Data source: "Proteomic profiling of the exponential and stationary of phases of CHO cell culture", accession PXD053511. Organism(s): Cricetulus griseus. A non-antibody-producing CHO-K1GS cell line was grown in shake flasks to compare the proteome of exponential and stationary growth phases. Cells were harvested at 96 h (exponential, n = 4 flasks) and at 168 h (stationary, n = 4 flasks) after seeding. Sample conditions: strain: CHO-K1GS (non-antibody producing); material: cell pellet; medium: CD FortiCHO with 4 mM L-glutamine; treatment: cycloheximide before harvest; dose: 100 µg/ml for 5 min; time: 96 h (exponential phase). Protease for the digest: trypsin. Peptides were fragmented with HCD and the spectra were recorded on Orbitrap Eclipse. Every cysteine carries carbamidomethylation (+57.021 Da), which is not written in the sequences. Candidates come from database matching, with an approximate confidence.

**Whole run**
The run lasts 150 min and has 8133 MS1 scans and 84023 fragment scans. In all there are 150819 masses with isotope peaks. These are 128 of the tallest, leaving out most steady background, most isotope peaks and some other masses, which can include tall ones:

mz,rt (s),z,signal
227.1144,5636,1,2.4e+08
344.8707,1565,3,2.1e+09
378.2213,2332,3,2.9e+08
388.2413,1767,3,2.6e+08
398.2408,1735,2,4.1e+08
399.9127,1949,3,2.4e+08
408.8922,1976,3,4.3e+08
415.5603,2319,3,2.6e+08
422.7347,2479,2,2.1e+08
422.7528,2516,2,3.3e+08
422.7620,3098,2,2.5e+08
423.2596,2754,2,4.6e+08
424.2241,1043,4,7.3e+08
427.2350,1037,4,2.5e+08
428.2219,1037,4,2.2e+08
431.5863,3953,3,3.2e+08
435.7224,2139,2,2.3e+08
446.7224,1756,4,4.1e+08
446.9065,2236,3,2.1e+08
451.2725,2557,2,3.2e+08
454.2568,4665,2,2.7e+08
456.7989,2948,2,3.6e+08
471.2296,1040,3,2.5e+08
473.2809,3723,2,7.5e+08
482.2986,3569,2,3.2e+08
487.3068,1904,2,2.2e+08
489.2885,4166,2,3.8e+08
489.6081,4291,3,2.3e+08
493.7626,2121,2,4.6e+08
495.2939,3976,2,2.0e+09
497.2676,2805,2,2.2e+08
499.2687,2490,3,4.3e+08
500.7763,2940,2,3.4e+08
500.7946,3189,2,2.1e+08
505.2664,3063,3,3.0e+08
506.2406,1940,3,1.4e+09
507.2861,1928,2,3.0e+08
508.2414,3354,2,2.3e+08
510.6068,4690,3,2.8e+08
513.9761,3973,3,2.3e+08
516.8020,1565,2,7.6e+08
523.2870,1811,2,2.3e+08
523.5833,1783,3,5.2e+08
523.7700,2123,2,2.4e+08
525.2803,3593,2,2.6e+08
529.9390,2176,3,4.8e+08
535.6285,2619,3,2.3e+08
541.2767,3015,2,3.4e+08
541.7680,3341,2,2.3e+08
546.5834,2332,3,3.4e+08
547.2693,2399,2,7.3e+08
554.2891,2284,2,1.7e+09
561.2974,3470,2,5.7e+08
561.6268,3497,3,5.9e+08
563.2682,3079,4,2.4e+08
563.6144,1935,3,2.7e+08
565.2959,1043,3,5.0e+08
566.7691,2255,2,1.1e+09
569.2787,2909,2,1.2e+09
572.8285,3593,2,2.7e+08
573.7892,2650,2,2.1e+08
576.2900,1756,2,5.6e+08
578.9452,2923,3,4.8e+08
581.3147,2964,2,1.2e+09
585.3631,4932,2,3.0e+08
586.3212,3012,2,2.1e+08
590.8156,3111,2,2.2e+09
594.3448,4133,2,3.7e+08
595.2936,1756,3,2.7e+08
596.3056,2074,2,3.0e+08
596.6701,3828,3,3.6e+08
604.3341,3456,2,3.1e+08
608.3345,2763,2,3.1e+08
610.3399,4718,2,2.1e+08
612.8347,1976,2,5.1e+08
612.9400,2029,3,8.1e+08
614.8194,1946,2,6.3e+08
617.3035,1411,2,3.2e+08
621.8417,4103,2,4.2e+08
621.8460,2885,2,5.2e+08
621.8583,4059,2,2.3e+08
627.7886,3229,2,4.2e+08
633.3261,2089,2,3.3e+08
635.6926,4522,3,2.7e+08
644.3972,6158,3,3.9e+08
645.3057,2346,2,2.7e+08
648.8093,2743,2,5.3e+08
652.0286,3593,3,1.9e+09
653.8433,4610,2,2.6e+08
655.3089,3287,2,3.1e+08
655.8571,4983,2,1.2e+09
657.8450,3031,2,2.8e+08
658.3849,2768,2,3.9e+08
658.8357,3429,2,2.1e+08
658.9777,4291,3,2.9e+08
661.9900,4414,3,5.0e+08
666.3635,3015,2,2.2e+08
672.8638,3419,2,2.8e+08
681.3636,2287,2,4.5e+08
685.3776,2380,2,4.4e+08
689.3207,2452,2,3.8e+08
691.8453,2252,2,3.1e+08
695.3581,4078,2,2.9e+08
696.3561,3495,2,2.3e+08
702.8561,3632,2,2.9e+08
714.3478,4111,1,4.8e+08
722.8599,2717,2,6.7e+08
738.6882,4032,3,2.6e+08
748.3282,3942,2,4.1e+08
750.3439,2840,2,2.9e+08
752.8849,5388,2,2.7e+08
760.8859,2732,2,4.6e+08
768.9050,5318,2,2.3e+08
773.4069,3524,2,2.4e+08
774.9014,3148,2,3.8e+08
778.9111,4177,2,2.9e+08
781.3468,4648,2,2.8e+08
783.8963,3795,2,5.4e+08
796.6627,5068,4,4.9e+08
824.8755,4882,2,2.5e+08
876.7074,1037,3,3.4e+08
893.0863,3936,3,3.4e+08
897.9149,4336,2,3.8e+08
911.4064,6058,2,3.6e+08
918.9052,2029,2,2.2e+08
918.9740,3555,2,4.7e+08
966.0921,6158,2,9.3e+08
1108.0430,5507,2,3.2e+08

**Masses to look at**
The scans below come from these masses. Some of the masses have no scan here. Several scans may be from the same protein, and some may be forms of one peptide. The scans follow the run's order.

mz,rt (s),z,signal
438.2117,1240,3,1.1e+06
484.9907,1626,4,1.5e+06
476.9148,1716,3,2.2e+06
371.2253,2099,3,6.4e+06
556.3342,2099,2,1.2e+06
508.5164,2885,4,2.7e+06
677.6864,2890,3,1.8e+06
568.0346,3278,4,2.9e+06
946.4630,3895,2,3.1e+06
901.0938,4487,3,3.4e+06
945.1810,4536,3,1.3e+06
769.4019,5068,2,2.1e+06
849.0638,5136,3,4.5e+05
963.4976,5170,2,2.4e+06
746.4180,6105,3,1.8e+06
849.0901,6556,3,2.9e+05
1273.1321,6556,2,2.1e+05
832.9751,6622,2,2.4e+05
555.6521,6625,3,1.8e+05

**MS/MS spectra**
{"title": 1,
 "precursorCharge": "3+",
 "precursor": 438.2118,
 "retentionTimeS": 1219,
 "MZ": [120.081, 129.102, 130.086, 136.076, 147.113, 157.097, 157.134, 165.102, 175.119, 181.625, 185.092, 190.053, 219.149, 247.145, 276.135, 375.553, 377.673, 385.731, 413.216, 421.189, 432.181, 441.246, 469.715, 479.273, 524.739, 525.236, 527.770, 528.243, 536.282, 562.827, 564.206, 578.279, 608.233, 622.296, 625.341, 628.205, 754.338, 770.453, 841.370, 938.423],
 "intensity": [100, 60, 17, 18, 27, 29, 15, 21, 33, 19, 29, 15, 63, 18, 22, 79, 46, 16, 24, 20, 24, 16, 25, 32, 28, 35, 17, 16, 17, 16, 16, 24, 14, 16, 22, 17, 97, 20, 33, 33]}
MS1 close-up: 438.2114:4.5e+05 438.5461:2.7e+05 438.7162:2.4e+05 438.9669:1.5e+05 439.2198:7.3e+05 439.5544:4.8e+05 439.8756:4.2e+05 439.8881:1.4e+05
Peaks accounted for:
- 120.08: immonium F
- 129.10: y1-H2O
- 130.09: y1-NH3
- 147.11: y1
- 157.10: int PS-CO
- 185.09: int PS
- 219.15: a2
- 247.15: b2
- 276.14: int FQ
- 377.67: y6++
- 413.22: y3
- 421.19: y7++
- 469.72: y8++
- 524.74: y9-H2O++
- 525.24: y9-NH3++
- 528.24: y4
- 608.23: int PEDHE
- 754.34: y6
- 841.37: y7
- 938.42: y8
First choice: VFQPSPEDHEK
Estimated probability: 99%
From: Large ribosomal subunit protein uL30m (Mrpl30, G3I700)

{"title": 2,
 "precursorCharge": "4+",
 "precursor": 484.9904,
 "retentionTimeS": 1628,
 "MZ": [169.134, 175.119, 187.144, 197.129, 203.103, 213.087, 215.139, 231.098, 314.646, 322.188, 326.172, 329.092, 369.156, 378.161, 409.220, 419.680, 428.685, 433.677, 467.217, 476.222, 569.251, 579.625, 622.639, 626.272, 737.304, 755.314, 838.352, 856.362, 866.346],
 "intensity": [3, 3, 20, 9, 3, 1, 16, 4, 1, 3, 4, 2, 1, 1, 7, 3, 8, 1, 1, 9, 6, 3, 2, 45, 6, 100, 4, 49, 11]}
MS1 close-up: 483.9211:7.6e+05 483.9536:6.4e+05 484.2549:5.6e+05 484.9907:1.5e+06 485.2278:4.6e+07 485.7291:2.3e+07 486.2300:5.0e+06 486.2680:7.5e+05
Peaks accounted for:
- 175.12: y1
- 579.63: y14+++
- 622.64: y15+++
First choice: AEEEERVPDEERPPVR
Estimated probability: 60%
From: Activating transcription factor 7 interacting protein (Atf7ip, A0A8C2QPH7), if the peptide is right
Likely also present: LTEGCSFR (2+, m/z 485.23): b2 215.14, y2 322.19, y3 409.22, y4 569.25, y5 626.27, y6 755.31, y7 856.36

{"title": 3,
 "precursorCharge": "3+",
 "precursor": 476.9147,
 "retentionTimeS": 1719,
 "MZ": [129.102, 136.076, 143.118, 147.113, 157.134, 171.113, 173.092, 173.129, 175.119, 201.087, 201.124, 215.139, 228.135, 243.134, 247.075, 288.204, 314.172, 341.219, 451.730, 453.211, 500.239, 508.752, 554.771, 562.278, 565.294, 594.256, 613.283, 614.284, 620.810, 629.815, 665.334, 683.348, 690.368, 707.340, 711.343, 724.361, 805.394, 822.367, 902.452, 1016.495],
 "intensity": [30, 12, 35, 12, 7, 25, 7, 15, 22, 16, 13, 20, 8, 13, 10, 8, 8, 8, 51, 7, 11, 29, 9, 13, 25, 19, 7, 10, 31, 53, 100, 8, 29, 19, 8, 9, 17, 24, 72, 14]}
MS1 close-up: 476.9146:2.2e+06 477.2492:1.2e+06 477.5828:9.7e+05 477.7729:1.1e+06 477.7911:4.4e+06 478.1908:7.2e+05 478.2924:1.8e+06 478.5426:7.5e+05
Peaks accounted for:
- 143.12: a2
- 171.11: b2
- 173.09: int AE-CO
- 175.12: y1
- 201.09: int AE
- 215.14: int EL-CO
- 228.14: int LN
- 243.13: int EL
- 288.20: y2
- 314.17: int AEL
- 451.73: y7++
- 500.24: y8-NH3++
- 508.75: y8++
- 562.28: y4
- 565.29: y9++
- 620.81: y10-H2O++
- 629.82: y10++
- 665.33: y11++
- 690.37: y5
- 805.39: y6
- 902.45: y7
- 1016.50: y8
First choice: VAELNPDKNCIR
Estimated probability: 99%
From: Sulfide:quinone oxidoreductase, mitochondrial (Sqor, A0A8C2MSC4)

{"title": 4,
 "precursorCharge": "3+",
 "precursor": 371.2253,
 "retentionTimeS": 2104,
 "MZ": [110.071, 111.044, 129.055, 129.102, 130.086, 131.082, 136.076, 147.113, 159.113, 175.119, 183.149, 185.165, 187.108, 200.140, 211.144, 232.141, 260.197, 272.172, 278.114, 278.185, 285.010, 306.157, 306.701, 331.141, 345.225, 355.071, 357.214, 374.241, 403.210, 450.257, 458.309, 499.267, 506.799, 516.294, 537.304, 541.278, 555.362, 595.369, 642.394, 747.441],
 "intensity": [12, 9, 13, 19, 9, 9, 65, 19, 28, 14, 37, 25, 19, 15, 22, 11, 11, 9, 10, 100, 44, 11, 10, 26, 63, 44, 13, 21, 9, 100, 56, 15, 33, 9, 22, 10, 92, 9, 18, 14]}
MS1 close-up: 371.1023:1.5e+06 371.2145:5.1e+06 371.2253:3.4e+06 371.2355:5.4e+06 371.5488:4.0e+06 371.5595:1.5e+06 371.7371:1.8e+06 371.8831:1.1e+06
Peaks accounted for:
- 175.12: y1
- 185.17: a2
- 272.17: y2
- 306.70: y5++
- 450.26: y8++
- 506.80: y9++
- 595.37: y5-NH3
First choice: VLSAEALRPR
Estimated probability: 99%
From: Protein RRP5 homolog (Pdcd11, A0A061IFF9)

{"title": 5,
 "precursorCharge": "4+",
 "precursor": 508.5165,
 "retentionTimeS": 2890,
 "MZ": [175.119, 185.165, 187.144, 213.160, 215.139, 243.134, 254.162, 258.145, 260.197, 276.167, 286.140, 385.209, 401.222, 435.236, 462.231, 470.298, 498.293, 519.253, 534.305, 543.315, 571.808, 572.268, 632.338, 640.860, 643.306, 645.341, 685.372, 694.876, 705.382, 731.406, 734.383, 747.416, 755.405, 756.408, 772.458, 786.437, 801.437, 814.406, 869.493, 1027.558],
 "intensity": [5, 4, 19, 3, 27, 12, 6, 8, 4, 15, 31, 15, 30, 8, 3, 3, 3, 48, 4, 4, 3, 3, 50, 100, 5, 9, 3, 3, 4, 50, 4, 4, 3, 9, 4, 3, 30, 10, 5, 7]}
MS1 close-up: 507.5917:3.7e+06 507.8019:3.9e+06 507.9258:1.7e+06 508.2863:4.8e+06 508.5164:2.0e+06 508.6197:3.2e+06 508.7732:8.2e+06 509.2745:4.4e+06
Peaks accounted for:
- 260.20: y2
- 385.21: y7-NH3++
- 543.32: y5
- 571.81: y10++
- 572.27: b5
- 643.31: b6
- 645.34: y11++
- 694.88: y12++
- 786.44: y7
First choice: ADKQEAVFENLDKPGEIK
Estimated probability: 90%
From: Sulfide:quinone oxidoreductase, mitochondrial (Sqor, A0A8C2MSC4)
Likely also present: LEPRPPVAEVPYR (3+, m/z 508.29): y1 175.12, b2 243.13, y3 435.24, y4 534.31, y6 734.38, y9 1027.56

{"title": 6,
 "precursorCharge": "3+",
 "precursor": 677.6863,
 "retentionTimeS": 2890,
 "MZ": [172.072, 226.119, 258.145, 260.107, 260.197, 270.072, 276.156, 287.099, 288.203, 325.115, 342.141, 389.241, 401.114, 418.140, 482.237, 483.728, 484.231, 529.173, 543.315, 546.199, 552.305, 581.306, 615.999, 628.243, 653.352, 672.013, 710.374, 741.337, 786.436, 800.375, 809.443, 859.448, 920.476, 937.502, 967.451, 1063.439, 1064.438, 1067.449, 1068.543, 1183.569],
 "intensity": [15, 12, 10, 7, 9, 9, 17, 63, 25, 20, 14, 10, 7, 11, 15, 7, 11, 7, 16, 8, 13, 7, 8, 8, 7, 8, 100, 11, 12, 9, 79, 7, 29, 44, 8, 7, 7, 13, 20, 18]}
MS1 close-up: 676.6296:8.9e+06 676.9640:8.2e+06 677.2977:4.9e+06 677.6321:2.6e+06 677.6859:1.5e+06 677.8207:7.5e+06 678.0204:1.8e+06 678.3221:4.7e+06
The same neutral mass as scan 5, in a different charge state and at about the same time. Shared peaks include scan 5's y2, y5 and y7.
Peaks accounted for:
- 260.20: y2
- 389.24: y3
- 543.32: y5
- 672.01: parent-NH3+++
- 786.44: y7
First choice: ADKQEAVFENLDKPGEIK
Estimated probability: 60%
From: Sulfide:quinone oxidoreductase, mitochondrial (Sqor, A0A8C2MSC4), if the peptide is right
Likely also present: GNDMQVGTYIEK (2+, m/z 677.82): b2 172.07, y2 276.16, b3 287.10, b4 418.14, b5 546.20, y4 552.31, y5 653.35, y6 710.37, y7 809.44, y8 937.50, y9 1068.54, y10 1183.57

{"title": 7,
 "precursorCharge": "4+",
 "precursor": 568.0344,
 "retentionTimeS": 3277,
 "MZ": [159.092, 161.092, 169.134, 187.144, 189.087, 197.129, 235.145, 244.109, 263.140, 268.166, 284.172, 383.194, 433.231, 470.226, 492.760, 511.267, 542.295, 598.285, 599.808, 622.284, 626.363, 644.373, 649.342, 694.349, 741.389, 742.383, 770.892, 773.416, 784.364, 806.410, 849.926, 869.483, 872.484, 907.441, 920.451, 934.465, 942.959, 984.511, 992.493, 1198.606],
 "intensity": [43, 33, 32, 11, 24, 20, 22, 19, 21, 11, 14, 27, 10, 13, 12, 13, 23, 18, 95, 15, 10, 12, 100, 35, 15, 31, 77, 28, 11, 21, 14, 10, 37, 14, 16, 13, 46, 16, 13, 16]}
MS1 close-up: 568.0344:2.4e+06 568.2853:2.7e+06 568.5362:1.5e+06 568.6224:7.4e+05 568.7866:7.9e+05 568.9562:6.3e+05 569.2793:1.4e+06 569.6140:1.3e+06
Peaks accounted for:
- 159.09: immonium W
- 161.09: a2
- 169.13: int PV-CO
- 189.09: b2
- 197.13: int PV
- 244.11: int GW
- 268.17: int PVA
- 284.17: y2
- 383.19: int PVAD
- 433.23: y11+++
- 470.23: int PVADS
- 492.76: y8++
- 542.30: y9++
- 599.81: y10++
- 626.36: y5
- 649.34: y11++
- 694.35: y19+++
- 741.39: y6
- 742.38: y12++
- 770.89: y13++
- 806.41: y14++
- 849.93: y15++
- 869.48: y7
- 907.44: y16++
- 920.45: b18-H2O++
- 942.96: y17++
- 984.51: y8
- 992.49: y18++
- 1198.61: y10
First choice: TSPVADSAGWVDVDKDTLQHK
Estimated probability: 99%
From: Sulfide:quinone oxidoreductase, mitochondrial (Sqor, A0A8C2MSC4)

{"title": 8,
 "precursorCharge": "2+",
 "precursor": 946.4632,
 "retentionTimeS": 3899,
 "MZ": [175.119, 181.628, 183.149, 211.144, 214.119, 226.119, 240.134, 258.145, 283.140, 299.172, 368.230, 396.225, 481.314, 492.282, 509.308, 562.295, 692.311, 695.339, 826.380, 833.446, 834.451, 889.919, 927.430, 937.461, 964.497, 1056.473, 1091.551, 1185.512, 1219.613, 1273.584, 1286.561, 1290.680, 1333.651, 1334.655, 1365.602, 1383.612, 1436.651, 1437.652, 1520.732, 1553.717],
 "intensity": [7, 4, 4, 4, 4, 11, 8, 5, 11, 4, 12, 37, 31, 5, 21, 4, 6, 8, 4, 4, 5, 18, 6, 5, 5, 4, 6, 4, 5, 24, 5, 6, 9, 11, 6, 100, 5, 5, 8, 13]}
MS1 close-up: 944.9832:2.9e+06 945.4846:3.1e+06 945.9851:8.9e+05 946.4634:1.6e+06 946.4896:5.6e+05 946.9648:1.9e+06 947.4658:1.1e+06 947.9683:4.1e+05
Peaks accounted for:
- 183.15: a2
- 211.14: b2
- 226.12: int PQ
- 283.14: int PQG
- 299.17: int QGL
- 368.23: a4
- 396.23: b4
- 481.31: a5
- 492.28: b5-NH3
- 509.31: b5
- 692.31: y12++
- 695.34: y6
- 826.38: y7
- 889.92: y16++
- 927.43: y8
- 937.46: parent-H2O++
- 1056.47: y9
- 1185.51: y10
- 1286.56: y11
- 1365.60: y12-H2O
- 1383.61: y12
- 1553.72: y14
First choice: LPQGLPTEETMSSTCLK
Estimated probability: 99%
From: Large ribosomal subunit protein uL30m (Mrpl30, G3I700)

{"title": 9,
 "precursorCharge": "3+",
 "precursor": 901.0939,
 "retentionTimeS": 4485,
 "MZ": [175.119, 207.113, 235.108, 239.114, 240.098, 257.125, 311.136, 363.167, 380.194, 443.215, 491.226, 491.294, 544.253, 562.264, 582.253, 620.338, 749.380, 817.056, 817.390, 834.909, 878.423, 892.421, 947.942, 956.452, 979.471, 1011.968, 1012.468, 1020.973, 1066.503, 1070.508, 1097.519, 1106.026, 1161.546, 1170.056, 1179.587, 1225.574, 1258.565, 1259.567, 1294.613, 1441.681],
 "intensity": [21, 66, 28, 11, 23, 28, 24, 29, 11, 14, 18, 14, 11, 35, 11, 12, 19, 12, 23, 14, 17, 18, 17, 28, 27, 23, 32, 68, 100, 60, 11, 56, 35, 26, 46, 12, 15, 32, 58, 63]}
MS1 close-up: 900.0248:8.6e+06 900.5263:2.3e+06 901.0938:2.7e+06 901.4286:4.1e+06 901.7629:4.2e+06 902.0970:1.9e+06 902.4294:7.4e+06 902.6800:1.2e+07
Peaks accounted for:
- 175.12: y1
- 207.11: a2
- 235.11: b2
- 257.13: int QQ
- 363.17: b3
- 491.23: b4
- 491.29: y4
- 544.25: b5-H2O
- 562.26: b5
- 620.34: y5
- 749.38: y6
- 834.91: y14++
- 878.42: y7
- 892.42: y15++
- 947.94: y16-NH3++
- 956.45: y16++
- 979.47: y8
- 1011.97: y17-H2O++
- 1012.47: y17-NH3++
- 1020.97: y17++
- 1066.50: y9
- 1070.51: y18++
- 1097.52: y19-NH3++
- 1106.03: y19++
- 1161.55: y20-NH3++
- 1170.06: y20++
- 1179.59: y10
- 1225.57: y21-NH3++
- 1294.61: y11
- 1441.68: y12
First choice: SFQQAVEQDNLFDISTEEESTKR
Estimated probability: 99%
From: Protein RRP5 homolog (Pdcd11, A0A061IFF9)

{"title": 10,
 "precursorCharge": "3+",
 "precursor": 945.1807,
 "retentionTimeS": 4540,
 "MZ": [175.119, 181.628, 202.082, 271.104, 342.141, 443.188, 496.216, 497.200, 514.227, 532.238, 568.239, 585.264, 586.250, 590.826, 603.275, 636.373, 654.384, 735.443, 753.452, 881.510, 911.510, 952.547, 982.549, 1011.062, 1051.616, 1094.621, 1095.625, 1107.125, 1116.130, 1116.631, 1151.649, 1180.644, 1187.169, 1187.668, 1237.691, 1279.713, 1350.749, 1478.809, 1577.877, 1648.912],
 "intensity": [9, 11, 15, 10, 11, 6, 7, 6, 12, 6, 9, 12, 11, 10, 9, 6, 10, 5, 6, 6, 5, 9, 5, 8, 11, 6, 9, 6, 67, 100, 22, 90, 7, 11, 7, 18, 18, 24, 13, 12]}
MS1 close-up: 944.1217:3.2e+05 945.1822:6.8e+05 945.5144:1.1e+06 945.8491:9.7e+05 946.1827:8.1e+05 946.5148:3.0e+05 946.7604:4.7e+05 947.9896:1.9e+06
Peaks accounted for:
- 175.12: y1
- 202.08: b2
- 271.10: b3-H2O
- 342.14: b4-H2O
- 443.19: b5-H2O
- 514.23: b6-H2O
- 532.24: b6
- 585.26: b7-H2O
- 586.25: b7-NH3
- 590.83: y11++
- 603.28: b7
- 881.51: y17++
- 911.51: y8
- 982.55: y9
- 1011.06: y20++
- 1107.13: y22-H2O++
- 1116.13: y22++
- 1116.63: y22++ M+1
- 1151.65: y23++
- 1180.64: y11
- 1187.17: y24++
- 1187.67: y24++ M+1
- 1237.69: y25++
- 1279.71: y12
- 1350.75: y13
- 1478.81: y14
- 1577.88: y15
- 1648.91: y16
First choice: NSSATAAPLGTTLAVQAVPTAHSIVQATR
Estimated probability: 99%
From: Activating transcription factor 7 interacting protein (Atf7ip, A0A8C2QPH7)

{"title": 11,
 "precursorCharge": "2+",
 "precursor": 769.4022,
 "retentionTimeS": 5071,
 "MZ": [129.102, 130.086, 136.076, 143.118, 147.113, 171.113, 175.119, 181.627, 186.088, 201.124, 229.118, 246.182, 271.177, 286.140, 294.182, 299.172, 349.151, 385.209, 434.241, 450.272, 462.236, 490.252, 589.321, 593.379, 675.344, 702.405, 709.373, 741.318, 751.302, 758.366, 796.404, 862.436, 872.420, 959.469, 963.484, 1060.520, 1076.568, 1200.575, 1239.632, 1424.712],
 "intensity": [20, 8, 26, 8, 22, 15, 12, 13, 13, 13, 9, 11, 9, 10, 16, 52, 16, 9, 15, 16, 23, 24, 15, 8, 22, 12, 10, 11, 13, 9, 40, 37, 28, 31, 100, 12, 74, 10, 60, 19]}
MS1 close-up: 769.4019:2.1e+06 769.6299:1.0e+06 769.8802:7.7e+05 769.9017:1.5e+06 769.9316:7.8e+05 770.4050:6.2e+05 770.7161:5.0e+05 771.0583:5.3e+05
Peaks accounted for:
- 129.10: y1-H2O
- 130.09: y1-NH3
- 136.08: immonium Y
- 143.12: a2
- 147.11: y1
- 171.11: b2
- 186.09: int GQ
- 201.12: int EV-CO
- 229.12: int EV
- 246.18: y2
- 271.18: a3
- 299.17: b3
- 349.15: int GQY
- 434.24: a4
- 462.24: b4
- 490.25: y4
- 589.32: y5
- 675.34: y11-H2O++
- 702.41: y6
- 862.44: y7
- 963.48: y8
- 1076.57: y9
- 1239.63: y10
- 1424.71: y12
First choice: IGQYLTCLVDEVK
Estimated probability: 99%
From: Protein RRP5 homolog (Pdcd11, A0A061IFF9)

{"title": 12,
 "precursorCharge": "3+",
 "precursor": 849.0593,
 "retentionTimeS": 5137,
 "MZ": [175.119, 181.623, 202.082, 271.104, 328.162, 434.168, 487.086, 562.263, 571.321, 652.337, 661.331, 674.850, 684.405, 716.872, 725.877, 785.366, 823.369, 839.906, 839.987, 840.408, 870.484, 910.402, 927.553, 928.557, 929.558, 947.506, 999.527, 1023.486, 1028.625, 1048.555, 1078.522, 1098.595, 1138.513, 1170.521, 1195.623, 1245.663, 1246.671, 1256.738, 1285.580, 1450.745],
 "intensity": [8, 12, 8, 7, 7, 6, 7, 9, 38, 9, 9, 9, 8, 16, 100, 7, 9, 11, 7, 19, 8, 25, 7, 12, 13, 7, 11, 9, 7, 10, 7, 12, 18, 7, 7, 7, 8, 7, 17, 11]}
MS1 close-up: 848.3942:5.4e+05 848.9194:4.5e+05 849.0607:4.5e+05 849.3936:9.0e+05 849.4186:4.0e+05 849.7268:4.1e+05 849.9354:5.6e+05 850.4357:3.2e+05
Compared with scan 9, this peptide measures about 156.10 Da lighter. The peaks in common include scan 9's b5. Shifted by that mass: that scan's y8 to 823.37 (y7 here), y9 to 910.40 (y8 here), y10 to 1023.49 (y9 here), y11 to 1138.51 (y10 here), y12 to 1285.58 (y11 here).
Peaks accounted for:
- 562.26: b5
- 661.33: b6
- 823.37: y7
- 910.40: y8
- 1023.49: y9
- 1138.51: y10
- 1285.58: y11
First choice: SFQQAVEQDNLFDISTEEESTK
Estimated probability: 90%
From: Protein RRP5 homolog (Pdcd11, A0A061IFF9)
Likely also present: FTPGTFTNQIQAAFR (2+, m/z 849.94): y1 175.12, y8 947.51, y9 1048.56, y10 1195.62, y13 1450.75

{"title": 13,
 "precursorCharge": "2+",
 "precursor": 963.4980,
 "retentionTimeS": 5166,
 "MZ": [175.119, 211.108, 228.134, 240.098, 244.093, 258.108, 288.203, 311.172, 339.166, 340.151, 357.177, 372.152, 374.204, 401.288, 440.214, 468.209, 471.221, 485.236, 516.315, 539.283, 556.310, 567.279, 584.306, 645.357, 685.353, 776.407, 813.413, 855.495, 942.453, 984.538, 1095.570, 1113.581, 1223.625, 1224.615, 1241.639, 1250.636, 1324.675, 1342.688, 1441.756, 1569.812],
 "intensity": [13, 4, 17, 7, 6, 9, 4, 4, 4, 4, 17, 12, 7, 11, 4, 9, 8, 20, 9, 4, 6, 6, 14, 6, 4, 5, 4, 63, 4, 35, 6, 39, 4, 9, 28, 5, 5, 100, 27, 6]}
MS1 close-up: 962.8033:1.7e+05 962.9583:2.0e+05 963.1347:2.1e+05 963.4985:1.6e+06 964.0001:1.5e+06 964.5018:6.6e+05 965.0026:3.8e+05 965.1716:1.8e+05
Peaks accounted for:
- 175.12: y1
- 211.11: b2-NH3
- 228.13: b2
- 240.10: int EQ-H2O
- 244.09: int NE
- 258.11: int EQ
- 288.20: y2
- 339.17: b3-H2O
- 340.15: b3-NH3
- 357.18: b3
- 372.15: int NEQ
- 401.29: y3
- 468.21: b4-NH3
- 471.22: int NEQV
- 485.24: b4
- 516.32: y4
- 556.31: a5
- 567.28: b5-NH3
- 584.31: b5
- 645.36: y5
- 685.35: b6
- 776.41: y13-H2O++
- 813.41: b7
- 855.50: y7
- 942.45: b8
- 984.54: y8
- 1095.57: y9-H2O
- 1113.58: y9
- 1223.63: y10-H2O
- 1224.62: y10-NH3
- 1241.64: y10
- 1324.68: y11-H2O
- 1342.69: y11
- 1441.76: y12
- 1569.81: y13
First choice: LNEQVTQEEPLEDLLR
Estimated probability: 99%
From: Protein RRP5 homolog (Pdcd11, A0A061IFF9)

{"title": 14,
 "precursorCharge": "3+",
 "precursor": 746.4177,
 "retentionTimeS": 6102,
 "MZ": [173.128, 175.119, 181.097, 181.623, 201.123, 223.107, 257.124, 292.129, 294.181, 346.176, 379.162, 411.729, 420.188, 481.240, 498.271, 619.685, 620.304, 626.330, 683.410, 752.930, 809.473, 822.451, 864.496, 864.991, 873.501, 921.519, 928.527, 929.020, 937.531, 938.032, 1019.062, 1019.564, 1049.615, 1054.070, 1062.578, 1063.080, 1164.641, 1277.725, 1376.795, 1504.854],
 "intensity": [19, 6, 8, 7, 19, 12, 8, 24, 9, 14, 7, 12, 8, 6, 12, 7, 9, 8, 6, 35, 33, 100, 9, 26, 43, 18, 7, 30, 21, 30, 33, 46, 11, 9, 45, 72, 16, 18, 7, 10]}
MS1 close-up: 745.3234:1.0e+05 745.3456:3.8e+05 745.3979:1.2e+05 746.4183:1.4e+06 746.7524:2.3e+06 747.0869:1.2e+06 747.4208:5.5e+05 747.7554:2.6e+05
Peaks accounted for:
- 173.13: a2
- 201.12: b2
- 257.12: int QQ
- 292.13: int YQ
- 294.18: y2
- 346.18: b3-H2O
- 379.16: int SYQ
- 411.73: y7++
- 420.19: int YQQ
- 481.24: y4-NH3
- 498.27: y4
- 620.30: b5
- 626.33: y5
- 752.93: y14++
- 809.47: y15++
- 822.45: y7
- 864.50: y16-H2O++
- 864.99: y16-NH3++
- 873.50: y16++
- 921.52: y8
- 928.53: y17-H2O++
- 929.02: y17-NH3++
- 937.53: y17++
- 938.03: y17++ M+1
- 1019.06: y18++
- 1019.56: y18++ M+1
- 1049.62: y9
- 1054.07: y19-NH3++
- 1062.58: y19++
- 1063.08: y19++ M+1
- 1164.64: y10
- 1277.73: y11
- 1376.80: y12
- 1504.85: y14
First choice: ISYQQLGAVLDKVPVQGFFK
Estimated probability: 99%
From: Protein RRP5 homolog (Pdcd11, A0A061IFF9)

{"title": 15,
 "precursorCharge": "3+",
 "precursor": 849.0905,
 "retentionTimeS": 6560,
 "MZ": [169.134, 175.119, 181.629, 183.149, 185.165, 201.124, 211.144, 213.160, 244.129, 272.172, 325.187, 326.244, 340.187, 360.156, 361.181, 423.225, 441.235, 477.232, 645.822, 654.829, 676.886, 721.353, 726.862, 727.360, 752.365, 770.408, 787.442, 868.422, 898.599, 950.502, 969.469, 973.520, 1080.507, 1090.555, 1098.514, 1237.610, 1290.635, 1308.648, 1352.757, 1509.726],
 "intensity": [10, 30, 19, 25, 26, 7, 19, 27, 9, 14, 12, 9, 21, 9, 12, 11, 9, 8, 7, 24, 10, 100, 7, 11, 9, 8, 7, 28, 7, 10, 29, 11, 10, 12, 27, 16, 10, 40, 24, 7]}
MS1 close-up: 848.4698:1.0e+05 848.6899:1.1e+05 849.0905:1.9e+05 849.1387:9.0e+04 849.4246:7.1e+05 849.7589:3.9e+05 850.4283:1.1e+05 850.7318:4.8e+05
Peaks accounted for:
- 183.15: int PL-CO
- 185.17: a2
- 211.14: int PL
- 213.16: b2
- 326.24: b3
- 340.19: int EPL
- 360.16: int PFD
- 361.18: y6++
- 441.24: int PLET
- 477.23: y4
- 645.82: y11-H2O++
- 654.83: y11++
- 721.35: y6
- 770.41: b7-NH3
- 787.44: b7
- 868.42: y7
- 950.50: b8
- 969.47: y8
- 1080.51: y9-H2O
- 1090.56: b10-H2O
- 1098.51: y9
- 1237.61: b11
- 1290.64: y11-H2O
- 1308.65: y11
First choice: VILAEFNYSAEPLETFPFDQSK
Estimated probability: 90%
From: Sulfide:quinone oxidoreductase, mitochondrial (Sqor, A0A8C2MSC4)

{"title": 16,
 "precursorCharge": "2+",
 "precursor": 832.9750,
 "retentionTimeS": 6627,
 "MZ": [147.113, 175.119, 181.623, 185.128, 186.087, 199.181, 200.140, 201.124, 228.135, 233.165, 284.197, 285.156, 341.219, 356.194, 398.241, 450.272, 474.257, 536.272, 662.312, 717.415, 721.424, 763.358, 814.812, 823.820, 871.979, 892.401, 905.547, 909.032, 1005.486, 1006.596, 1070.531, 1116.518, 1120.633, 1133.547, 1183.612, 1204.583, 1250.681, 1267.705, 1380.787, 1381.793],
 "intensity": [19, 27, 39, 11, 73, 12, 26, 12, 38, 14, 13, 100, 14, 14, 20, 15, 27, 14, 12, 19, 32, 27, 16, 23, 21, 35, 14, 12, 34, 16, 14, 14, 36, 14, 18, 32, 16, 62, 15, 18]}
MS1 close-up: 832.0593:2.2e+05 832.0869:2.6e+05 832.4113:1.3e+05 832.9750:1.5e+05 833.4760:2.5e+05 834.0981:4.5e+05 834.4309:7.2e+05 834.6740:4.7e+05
Peaks accounted for:
- 147.11: y1
- 185.13: int AL
- 186.09: b2
- 285.16: b3
- 398.24: b4
- 450.27: y4
- 721.42: y7
- 905.55: y9
- 1006.60: y10
- 1120.63: y11
- 1250.68: y12-NH3
- 1267.71: y12
- 1380.79: y13
- 1381.79: y13 M+1
First choice: ANVIFNTALGTIFGVK
Estimated probability: 99%
From: Sulfide:quinone oxidoreductase, mitochondrial (Sqor, A0A8C2MSC4)

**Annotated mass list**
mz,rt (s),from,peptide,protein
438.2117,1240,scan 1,VFQPSPEDHEK,Mrpl30
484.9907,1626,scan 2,AEEEERVPDEERPPVR (uncertain),"Atf7ip, if the peptide is right"
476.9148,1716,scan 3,VAELNPDKNCIR,Sqor
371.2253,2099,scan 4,VLSAEALRPR,Pdcd11
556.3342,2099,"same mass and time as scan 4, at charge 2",VLSAEALRPR,Pdcd11
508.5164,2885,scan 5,ADKQEAVFENLDKPGEIK,Sqor
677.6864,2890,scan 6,ADKQEAVFENLDKPGEIK (uncertain),"Sqor, if the peptide is right"
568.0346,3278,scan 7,TSPVADSAGWVDVDKDTLQHK,Sqor
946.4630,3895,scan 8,LPQGLPTEETMSSTCLK,Mrpl30
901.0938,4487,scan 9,SFQQAVEQDNLFDISTEEESTKR,Pdcd11
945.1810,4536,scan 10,NSSATAAPLGTTLAVQAVPTAHSIVQATR,Atf7ip
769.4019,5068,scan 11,IGQYLTCLVDEVK,Pdcd11
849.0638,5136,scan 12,SFQQAVEQDNLFDISTEEESTK,Pdcd11
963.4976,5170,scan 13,LNEQVTQEEPLEDLLR,Pdcd11
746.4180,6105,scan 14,ISYQQLGAVLDKVPVQGFFK,Pdcd11
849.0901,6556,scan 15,VILAEFNYSAEPLETFPFDQSK,Sqor
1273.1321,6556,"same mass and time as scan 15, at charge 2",VILAEFNYSAEPLETFPFDQSK,Sqor
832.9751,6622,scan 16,ANVIFNTALGTIFGVK,Sqor
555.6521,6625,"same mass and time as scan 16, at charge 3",ANVIFNTALGTIFGVK,Sqor

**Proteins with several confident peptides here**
- Scans 1 and 8: 2 peptides of Large ribosomal subunit protein uL30m (Mrpl30, G3I700). These scans cover residues 45-55 and 124-140 of its 160 residues.
- Scans 3, 5, 7, 15 and 16: 5 peptides of Sulfide:quinone oxidoreductase, mitochondrial (Sqor, A0A8C2MSC4). These scans cover residues 119-130, 226-241, 269-286, 307-327 and 389-410 of its 451 residues. Scan 6 may belong here too.
- Scans 4, 9, 11, 12, 13 and 14: 6 peptides of Protein RRP5 homolog (Pdcd11, A0A061IFF9). These scans cover residues 22-44, 123-138, 178-187, 235-247 and 359-378 of its 1870 residues.